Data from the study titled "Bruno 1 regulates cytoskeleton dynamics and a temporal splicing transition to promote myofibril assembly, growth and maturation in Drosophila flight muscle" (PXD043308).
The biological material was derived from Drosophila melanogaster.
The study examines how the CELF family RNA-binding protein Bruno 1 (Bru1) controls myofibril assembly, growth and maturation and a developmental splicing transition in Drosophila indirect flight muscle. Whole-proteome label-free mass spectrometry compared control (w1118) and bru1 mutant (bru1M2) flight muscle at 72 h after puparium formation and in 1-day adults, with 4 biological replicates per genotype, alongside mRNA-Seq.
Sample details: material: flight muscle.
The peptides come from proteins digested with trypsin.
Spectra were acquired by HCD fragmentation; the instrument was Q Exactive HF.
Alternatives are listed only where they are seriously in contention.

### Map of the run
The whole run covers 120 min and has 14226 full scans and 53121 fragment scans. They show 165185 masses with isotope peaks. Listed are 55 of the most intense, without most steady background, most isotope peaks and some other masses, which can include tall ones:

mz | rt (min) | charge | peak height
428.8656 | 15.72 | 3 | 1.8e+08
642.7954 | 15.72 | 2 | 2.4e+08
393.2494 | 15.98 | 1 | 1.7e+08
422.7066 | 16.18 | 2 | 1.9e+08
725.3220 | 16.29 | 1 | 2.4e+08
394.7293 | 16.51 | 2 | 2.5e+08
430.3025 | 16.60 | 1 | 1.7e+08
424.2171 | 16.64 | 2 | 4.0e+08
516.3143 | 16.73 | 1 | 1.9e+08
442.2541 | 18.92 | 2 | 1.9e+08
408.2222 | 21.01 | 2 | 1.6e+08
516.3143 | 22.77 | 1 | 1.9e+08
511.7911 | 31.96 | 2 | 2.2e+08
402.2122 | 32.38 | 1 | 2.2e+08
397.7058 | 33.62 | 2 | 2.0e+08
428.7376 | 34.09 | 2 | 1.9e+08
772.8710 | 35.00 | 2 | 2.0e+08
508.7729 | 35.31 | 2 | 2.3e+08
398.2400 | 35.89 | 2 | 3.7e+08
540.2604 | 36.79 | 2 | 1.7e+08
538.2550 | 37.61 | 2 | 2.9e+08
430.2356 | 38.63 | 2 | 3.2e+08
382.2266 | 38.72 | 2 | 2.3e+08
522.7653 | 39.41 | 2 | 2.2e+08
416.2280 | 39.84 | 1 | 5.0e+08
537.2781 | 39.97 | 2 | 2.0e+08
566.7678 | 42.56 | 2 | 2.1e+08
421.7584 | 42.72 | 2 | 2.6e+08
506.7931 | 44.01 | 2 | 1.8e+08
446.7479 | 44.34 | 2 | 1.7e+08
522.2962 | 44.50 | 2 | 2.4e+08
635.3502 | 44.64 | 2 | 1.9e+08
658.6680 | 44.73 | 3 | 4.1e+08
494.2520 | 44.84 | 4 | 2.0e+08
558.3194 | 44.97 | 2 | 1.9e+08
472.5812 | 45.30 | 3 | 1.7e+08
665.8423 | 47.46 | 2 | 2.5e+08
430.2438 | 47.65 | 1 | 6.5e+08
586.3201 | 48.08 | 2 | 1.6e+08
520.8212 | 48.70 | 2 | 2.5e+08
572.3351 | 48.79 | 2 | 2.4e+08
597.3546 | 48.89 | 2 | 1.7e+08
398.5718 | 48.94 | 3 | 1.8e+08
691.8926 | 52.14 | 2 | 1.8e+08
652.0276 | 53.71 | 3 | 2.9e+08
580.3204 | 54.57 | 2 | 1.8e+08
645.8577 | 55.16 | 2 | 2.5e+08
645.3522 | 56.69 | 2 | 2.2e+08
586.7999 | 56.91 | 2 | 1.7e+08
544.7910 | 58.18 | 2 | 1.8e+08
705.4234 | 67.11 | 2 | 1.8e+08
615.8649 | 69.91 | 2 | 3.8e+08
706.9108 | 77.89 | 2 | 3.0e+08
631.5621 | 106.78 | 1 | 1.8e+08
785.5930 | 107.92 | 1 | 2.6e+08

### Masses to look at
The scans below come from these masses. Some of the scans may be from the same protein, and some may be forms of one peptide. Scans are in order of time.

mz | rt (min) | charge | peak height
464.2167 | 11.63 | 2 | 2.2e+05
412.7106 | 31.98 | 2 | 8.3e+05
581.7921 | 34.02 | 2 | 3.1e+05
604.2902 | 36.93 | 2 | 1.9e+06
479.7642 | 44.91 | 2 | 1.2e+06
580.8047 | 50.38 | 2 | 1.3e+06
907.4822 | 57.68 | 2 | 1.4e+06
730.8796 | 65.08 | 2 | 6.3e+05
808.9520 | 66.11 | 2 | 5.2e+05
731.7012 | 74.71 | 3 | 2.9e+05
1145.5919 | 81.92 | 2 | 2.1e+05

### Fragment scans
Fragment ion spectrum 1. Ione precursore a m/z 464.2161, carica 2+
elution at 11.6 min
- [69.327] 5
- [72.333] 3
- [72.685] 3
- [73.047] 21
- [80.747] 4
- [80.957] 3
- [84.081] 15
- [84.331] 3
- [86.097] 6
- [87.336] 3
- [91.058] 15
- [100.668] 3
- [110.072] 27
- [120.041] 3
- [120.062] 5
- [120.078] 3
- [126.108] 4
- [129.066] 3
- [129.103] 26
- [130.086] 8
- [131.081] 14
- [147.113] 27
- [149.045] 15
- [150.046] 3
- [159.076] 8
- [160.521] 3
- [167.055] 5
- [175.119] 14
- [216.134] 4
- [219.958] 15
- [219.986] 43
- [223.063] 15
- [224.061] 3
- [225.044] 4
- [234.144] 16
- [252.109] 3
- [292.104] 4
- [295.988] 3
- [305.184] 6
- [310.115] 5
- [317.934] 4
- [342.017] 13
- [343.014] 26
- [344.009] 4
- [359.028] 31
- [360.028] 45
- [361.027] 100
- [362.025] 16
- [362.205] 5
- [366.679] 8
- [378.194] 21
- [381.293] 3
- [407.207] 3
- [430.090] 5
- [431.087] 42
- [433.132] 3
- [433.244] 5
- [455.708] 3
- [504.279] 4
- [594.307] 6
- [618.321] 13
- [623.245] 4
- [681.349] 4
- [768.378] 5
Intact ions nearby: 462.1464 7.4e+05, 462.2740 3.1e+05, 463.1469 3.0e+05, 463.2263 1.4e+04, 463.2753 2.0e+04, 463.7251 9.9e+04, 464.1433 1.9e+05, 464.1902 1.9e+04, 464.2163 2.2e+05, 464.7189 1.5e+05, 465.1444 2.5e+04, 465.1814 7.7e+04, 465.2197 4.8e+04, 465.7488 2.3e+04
Peak assignments:
84.081	immonium K-NH3
110.072	immonium H
129.103	y(1)-H2O
130.086	y(1)-NH3
147.113	y(1)
216.134	y(2)-H2O
234.144	y(2)
292.104	b(3)-H2O
305.184	y(3)
310.115	b(3)
362.205	y(4)
378.194	y(8)^2
433.244	y(5)
455.708	precursor-NH3^2
504.279	y(6)
618.321	y(7)
First choice: DGHNAAGASK, firm

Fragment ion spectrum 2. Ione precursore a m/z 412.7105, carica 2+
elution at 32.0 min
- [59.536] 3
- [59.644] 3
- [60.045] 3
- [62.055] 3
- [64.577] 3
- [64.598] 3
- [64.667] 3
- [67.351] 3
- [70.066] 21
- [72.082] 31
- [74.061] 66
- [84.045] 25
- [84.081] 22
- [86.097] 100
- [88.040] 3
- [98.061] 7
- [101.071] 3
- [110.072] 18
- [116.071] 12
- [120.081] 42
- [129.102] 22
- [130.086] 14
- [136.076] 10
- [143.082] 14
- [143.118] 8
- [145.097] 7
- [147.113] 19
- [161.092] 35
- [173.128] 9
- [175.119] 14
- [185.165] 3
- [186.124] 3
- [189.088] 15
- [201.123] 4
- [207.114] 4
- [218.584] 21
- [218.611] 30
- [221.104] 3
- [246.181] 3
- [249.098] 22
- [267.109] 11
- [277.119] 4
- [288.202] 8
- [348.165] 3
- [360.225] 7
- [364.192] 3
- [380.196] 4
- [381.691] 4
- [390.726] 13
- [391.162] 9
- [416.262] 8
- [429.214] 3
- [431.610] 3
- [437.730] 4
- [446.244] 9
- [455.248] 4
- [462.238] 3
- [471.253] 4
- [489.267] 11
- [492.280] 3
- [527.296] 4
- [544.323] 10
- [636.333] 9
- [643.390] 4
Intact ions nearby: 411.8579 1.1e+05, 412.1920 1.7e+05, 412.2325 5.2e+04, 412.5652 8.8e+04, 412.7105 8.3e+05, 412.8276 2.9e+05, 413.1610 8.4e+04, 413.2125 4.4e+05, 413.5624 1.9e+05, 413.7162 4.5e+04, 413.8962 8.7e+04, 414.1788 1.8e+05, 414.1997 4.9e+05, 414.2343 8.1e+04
Peak assignments:
60.045	immonium S
72.082	immonium V
74.061	a(1)
84.045	immonium E-H2O
84.081	immonium K-NH3
120.081	immonium F
129.102	y(1)-H2O
130.086	y(1)-NH3
147.113	y(1)
161.092	a(2)
189.088	b(2)
246.181	y(2)
360.225	y(3)
391.162	int(FEN)
471.253	y(4)-H2O
489.267	y(4)
636.333	y(5)
First choice: TSFENVK, firm

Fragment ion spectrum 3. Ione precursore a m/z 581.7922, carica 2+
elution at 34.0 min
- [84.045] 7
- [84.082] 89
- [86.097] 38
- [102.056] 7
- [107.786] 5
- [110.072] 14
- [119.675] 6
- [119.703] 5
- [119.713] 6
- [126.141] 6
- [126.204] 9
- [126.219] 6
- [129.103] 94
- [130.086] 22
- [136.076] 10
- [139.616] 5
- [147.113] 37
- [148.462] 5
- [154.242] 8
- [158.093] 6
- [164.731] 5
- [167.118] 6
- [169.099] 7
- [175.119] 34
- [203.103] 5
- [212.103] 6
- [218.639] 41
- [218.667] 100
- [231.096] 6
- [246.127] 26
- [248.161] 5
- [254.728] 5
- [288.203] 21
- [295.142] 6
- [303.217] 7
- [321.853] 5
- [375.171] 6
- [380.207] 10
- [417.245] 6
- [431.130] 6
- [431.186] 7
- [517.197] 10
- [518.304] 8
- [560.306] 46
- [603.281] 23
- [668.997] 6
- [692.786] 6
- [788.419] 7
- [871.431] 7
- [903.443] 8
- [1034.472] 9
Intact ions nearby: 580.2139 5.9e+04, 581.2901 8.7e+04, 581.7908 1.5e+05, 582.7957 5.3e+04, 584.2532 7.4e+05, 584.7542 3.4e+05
Peak assignments:
84.082	immonium K-NH3
86.097	immonium L/I
129.103	y(1)-H2O
130.086	y(1)-NH3
147.113	y(1)
248.161	y(2)
375.171	b(3)
560.306	y(5)
603.281	b(5)
788.419	y(7)
903.443	y(8)
First choice: KMDIDPTNTK, firm

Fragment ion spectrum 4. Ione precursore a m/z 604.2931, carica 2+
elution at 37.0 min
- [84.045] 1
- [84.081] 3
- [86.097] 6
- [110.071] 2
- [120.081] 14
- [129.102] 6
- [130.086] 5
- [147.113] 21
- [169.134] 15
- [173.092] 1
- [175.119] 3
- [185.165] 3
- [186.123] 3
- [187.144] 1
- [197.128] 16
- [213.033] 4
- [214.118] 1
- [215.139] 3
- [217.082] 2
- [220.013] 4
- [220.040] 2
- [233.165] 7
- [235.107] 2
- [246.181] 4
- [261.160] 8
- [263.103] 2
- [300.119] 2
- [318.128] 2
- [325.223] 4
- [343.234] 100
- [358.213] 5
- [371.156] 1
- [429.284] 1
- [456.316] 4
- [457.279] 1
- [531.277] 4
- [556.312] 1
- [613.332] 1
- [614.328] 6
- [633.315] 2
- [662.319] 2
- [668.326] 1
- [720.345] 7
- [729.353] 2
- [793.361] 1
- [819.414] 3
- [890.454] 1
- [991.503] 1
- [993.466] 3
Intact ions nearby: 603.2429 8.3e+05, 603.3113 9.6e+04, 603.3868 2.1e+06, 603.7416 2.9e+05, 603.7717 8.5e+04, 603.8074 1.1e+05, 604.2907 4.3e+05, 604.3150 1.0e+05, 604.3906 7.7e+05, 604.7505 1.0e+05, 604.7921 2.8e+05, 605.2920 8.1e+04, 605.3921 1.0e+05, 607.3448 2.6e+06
Peak assignments:
86.097	immonium L/I
175.119	y(1)
217.082	b(2)
300.119	b(3)-H2O
318.128	b(3)
371.156	b(4)-H2O
633.315	y(6)
720.345	y(7)
819.414	y(8)
890.454	y(9)
991.503	y(10)
First choice: TDTAVSGGALC[+57.0215]R, good

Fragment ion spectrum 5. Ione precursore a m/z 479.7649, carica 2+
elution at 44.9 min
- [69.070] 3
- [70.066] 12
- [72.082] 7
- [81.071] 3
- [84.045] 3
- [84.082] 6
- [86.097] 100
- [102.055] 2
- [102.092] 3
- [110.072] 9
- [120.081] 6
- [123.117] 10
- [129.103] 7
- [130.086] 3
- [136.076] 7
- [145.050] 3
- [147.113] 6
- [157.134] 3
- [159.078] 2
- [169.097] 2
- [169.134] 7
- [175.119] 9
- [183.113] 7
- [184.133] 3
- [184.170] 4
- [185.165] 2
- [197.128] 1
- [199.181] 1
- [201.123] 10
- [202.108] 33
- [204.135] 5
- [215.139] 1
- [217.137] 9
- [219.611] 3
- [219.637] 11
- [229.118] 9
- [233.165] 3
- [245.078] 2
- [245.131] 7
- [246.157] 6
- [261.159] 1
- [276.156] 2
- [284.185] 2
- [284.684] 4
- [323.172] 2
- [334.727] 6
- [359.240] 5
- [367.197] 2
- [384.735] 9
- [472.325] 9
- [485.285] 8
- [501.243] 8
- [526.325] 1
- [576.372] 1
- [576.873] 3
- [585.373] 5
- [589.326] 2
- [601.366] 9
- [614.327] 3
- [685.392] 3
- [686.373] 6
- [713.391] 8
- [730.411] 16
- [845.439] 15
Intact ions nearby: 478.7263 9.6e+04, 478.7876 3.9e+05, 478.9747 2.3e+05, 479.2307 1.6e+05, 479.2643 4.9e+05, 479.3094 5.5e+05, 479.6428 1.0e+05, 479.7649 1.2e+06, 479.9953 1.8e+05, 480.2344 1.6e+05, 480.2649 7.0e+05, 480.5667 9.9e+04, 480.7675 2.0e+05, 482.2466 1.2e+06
Peak assignments:
84.045	immonium E-H2O
86.097	immonium L/I
102.055	immonium E
175.119	y(1)
201.123	a(2)
229.118	b(2)
245.078	int(DE)
246.157	y(2)
359.240	y(3)
472.325	y(4)
601.366	y(5)
713.391	y(6)-NH3
730.411	y(6)
845.439	y(7)
First choice: IDEELIAR, firm

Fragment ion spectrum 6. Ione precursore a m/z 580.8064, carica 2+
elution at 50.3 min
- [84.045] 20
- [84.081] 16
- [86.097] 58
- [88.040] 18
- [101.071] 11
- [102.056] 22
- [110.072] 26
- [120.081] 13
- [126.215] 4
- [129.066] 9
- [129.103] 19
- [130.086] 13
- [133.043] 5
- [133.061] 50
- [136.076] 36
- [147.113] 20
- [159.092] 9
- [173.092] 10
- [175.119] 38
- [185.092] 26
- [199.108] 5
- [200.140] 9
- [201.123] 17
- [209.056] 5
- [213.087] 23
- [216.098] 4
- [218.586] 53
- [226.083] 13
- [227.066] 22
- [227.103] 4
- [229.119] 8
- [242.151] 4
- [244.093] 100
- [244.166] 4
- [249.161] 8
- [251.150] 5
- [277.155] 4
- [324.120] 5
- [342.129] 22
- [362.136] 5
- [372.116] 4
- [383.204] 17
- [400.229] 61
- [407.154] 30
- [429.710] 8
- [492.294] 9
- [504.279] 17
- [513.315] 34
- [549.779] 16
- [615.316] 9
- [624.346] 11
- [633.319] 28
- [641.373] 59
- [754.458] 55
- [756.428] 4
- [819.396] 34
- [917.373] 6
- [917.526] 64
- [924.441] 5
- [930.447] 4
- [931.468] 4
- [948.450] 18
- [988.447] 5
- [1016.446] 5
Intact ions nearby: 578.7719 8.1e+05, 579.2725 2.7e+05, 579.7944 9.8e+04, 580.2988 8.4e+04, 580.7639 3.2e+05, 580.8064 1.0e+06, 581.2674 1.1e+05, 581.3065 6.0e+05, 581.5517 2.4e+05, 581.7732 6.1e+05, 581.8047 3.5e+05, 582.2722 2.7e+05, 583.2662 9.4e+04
Peak assignments:
84.045	immonium Q-NH3
86.097	immonium L/I
88.040	a(1)
101.071	immonium Q
136.076	immonium Y
175.119	y(1)
216.098	a(2)
226.083	b(2)-H2O
227.066	b(2)-NH3
242.151	int(LQ)
244.093	b(2)
249.161	int(YL-CO)
277.155	int(YL)
383.204	y(3)-NH3
400.229	y(3)
407.154	b(3)
513.315	y(4)
624.346	y(5)-NH3
641.373	y(5)
754.458	y(6)
917.526	y(7)
First choice: DQYLQLPQR, firm

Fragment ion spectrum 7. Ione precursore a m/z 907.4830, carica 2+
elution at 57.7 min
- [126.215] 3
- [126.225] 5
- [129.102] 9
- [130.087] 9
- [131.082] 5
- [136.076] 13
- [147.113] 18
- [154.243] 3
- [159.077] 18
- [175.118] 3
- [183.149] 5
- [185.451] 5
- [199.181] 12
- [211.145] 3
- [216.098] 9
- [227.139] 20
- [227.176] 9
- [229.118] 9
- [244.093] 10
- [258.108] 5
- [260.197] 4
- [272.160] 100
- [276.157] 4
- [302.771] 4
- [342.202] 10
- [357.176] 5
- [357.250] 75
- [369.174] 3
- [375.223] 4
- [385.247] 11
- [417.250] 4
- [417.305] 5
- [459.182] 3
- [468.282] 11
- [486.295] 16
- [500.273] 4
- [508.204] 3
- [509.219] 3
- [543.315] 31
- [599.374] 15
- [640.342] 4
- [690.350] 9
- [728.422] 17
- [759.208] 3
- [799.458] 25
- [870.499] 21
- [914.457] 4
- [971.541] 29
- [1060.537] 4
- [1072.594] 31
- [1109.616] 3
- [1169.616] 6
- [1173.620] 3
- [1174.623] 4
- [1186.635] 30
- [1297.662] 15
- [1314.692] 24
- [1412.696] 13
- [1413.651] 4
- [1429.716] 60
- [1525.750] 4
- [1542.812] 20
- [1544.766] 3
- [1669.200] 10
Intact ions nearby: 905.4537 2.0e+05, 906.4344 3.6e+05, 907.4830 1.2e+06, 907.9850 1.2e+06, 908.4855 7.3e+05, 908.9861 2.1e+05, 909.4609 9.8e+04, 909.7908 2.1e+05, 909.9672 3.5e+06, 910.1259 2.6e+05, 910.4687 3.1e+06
Peak assignments:
129.102	y(1)-H2O
130.087	y(1)-NH3
131.082	a(2)
147.113	y(1)
159.077	b(2)
183.149	int(PL-CO)
199.181	int(II-CO)
211.145	int(PL)
216.098	int(NT)
227.176	int(II)
229.118	int(ID)
244.093	int(DQ)
260.197	y(2)
272.160	b(3)
342.202	int(IID)
357.176	int(IDQ)
357.250	y(3)
385.247	b(4)
459.182	int(DQNT)
468.282	y(4)-H2O
486.295	y(4)
500.273	b(5)
599.374	y(5)
728.422	y(6)
799.458	y(7)
870.499	y(8)
971.541	y(9)
1072.594	y(10)
1169.616	y(11)-NH3
1186.635	y(11)
1297.662	y(12)-NH3
1314.692	y(12)
1412.696	y(13)-NH3
1429.716	y(13)
1542.812	y(14)
First choice: SAIIDQNTTAAELEPLK, firm

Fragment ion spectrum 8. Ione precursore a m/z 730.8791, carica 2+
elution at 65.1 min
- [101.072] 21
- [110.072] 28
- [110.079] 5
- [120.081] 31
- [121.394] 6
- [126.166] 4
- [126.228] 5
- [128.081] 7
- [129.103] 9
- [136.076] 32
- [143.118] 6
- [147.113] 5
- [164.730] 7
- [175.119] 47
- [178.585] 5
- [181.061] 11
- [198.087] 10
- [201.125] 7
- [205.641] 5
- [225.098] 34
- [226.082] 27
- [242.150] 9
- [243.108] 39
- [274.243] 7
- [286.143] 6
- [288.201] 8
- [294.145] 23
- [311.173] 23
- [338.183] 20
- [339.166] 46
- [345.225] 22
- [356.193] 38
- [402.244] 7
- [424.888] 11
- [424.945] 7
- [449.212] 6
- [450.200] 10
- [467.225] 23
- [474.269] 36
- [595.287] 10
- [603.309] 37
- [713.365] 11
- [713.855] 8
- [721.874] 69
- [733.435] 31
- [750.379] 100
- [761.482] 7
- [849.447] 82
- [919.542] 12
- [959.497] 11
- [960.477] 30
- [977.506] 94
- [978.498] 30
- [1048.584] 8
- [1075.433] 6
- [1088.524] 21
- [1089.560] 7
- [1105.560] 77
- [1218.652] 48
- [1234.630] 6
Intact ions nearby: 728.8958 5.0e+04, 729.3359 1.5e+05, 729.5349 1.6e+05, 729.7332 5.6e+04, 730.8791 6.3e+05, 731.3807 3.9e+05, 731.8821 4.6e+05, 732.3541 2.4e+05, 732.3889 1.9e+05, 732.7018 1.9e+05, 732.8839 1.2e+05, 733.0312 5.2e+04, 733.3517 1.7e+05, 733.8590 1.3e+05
Peak assignments:
101.072	a(1)
120.081	immonium F
175.119	y(1)
225.098	b(2)-H2O
226.082	b(2)-NH3
242.150	int(LQ)
243.108	b(2)
338.183	b(3)-H2O
339.166	b(3)-NH3
345.225	y(3)
356.193	b(3)
467.225	b(4)-NH3
474.269	y(4)
595.287	b(5)-NH3
603.309	y(5)
721.874	precursor-H2O^2
750.379	y(6)
849.447	y(7)
959.497	y(8)-H2O
960.477	y(8)-NH3
977.506	y(8)
1105.560	y(9)
1218.652	y(10)
First choice: QNLQQVFEEAVR, firm

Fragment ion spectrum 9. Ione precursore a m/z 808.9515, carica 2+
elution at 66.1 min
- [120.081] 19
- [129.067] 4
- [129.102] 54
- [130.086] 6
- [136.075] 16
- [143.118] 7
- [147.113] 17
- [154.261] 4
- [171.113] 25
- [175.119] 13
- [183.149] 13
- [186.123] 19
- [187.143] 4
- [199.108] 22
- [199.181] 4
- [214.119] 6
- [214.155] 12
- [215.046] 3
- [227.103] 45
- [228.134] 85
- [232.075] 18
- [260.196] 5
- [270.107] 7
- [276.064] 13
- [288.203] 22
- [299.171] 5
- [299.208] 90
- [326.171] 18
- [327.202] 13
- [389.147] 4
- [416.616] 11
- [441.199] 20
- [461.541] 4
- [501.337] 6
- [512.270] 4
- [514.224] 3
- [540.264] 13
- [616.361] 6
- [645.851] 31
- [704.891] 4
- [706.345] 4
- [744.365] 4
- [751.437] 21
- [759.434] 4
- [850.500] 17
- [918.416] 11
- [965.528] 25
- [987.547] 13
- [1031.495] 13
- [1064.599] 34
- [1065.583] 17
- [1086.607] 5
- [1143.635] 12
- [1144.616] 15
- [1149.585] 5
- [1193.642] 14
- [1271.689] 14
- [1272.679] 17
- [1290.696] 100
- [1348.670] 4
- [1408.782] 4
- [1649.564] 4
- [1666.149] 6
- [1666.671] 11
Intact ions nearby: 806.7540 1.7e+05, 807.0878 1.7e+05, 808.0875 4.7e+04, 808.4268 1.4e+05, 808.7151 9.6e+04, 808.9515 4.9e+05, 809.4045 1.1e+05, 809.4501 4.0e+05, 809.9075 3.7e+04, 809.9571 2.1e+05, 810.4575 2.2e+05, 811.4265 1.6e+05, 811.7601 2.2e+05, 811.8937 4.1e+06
Peak assignments:
129.102	y(1)-H2O
130.086	y(1)-NH3
136.075	immonium Y
143.118	a(2)
147.113	y(1)
171.113	b(2)
199.108	int(PE-CO)
214.119	int(GGV)
227.103	int(PE)
228.134	b(3)
260.196	y(2)
299.208	a(4)
326.171	int(VPE)
327.202	b(4)
441.199	int(PEVD)
501.337	y(4)
540.264	int(PEVDV)
645.851	y(11)^2
751.437	y(6)
850.500	y(7)
965.528	y(8)
1064.599	y(9)
1193.642	y(10)
1272.679	y(11)-H2O
1290.696	y(11)
First choice: LGGVPEVDVSYQLLK, firm

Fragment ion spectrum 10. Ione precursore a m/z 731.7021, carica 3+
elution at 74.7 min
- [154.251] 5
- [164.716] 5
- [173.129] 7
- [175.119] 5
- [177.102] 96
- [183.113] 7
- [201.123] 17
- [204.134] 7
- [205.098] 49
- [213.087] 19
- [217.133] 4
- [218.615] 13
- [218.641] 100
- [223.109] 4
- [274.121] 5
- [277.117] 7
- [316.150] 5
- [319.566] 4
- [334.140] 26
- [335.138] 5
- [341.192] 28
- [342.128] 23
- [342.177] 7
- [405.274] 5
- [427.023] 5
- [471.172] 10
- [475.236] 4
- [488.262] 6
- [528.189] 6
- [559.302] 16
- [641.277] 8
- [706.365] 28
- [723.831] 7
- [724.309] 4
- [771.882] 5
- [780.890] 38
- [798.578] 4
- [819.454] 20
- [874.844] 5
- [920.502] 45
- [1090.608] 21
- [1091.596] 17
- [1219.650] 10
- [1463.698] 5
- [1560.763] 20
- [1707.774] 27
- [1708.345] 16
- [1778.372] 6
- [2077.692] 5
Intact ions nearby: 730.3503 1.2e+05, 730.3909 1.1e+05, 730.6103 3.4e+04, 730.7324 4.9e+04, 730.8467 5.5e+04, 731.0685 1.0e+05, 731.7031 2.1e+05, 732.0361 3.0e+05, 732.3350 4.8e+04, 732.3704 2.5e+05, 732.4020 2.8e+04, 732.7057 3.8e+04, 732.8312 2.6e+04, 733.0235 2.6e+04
Peak assignments:
173.129	int(SI-CO)
177.102	a(2)
183.113	int(SI-H2O)
201.123	int(SI)
204.134	y(2)
205.098	b(2)
213.087	int(PD)
277.117	int(FE)
316.150	int(EVS)
334.140	b(3)
341.192	y(3)
342.128	int(PDE)
471.172	int(PDEE)
488.262	y(4)
559.302	y(5)
641.277	int(PDEEGI)
706.365	y(6)
771.882	y(14)-H2O^2
780.890	y(14)^2
819.454	y(7)
920.502	y(8)
1090.608	y(10)
1219.650	y(11)
1560.763	y(14)
First choice: GFEVSIPDEEGITLFAFHGK, firm

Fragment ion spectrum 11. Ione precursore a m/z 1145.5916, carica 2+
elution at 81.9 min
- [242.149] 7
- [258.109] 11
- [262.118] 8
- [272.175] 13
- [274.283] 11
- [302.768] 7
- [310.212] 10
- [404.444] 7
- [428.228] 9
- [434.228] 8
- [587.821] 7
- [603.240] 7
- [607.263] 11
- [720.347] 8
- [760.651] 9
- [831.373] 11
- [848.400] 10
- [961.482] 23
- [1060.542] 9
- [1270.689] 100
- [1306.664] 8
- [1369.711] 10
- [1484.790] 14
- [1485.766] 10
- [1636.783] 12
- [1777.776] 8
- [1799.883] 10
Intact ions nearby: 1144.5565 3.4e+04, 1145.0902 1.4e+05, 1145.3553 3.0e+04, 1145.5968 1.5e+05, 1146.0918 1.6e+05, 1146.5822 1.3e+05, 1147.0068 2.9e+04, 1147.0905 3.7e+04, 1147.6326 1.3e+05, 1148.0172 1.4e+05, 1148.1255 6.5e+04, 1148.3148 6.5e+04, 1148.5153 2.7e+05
Peak assignments:
242.149	int(LQ)
258.109	int(QE)
272.175	a(2)
310.212	int(VPL)
428.228	b(3)
607.263	y(5)
720.347	y(6)
831.373	y(7)-NH3
848.400	y(7)
961.482	y(8)
1060.542	y(9)
1270.689	y(11)
1484.790	y(13)
First choice: WLQETFDVPLVIQLTDDEK at M+1, good

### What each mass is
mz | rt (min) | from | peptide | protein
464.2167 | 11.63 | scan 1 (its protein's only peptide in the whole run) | DGHNAAGASK | Rpb7 (rests on one peptide)
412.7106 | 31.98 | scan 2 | TSFENVK | RhoL
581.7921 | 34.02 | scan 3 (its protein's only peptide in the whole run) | KMDIDPTNTK | Arp2 (rests on one peptide)
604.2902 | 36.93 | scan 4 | TDTAVSGGALC[+57.0215]R | Mct1
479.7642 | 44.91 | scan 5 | IDEELIAR | TrpRS
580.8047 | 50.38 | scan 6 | DQYLQLPQR | Mct1
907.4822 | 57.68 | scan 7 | SAIIDQNTTAAELEPLK | Mct1
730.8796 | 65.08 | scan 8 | QNLQQVFEEAVR | RhoL
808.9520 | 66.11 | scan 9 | LGGVPEVDVSYQLLK | TrpRS
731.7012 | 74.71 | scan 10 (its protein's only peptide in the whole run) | GFEVSIPDEEGITLFAFHGK | GNBP3 (rests on one peptide)
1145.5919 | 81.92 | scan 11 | WLQETFDVPLVIQLTDDEK at M+1 | TrpRS

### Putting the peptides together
- Scans 2 and 8: 2 peptides of Ras-like GTP-binding protein RhoL (RhoL, Q24192). These scans cover residues 96-102 and 162-173 of its 190 residues.
- Scans 4, 6 and 7: 3 peptides of EG:103B4.3 protein (Mct1, Q9W509). These scans cover residues 235-251 and 256-276 of its 626 residues.
- Scans 5, 9 and 11: 3 peptides of Tryptophan--tRNA ligase, cytoplasmic (TrpRS, Q0KI98). These scans cover residues 73-80, 143-161 and 350-364 of its 430 residues.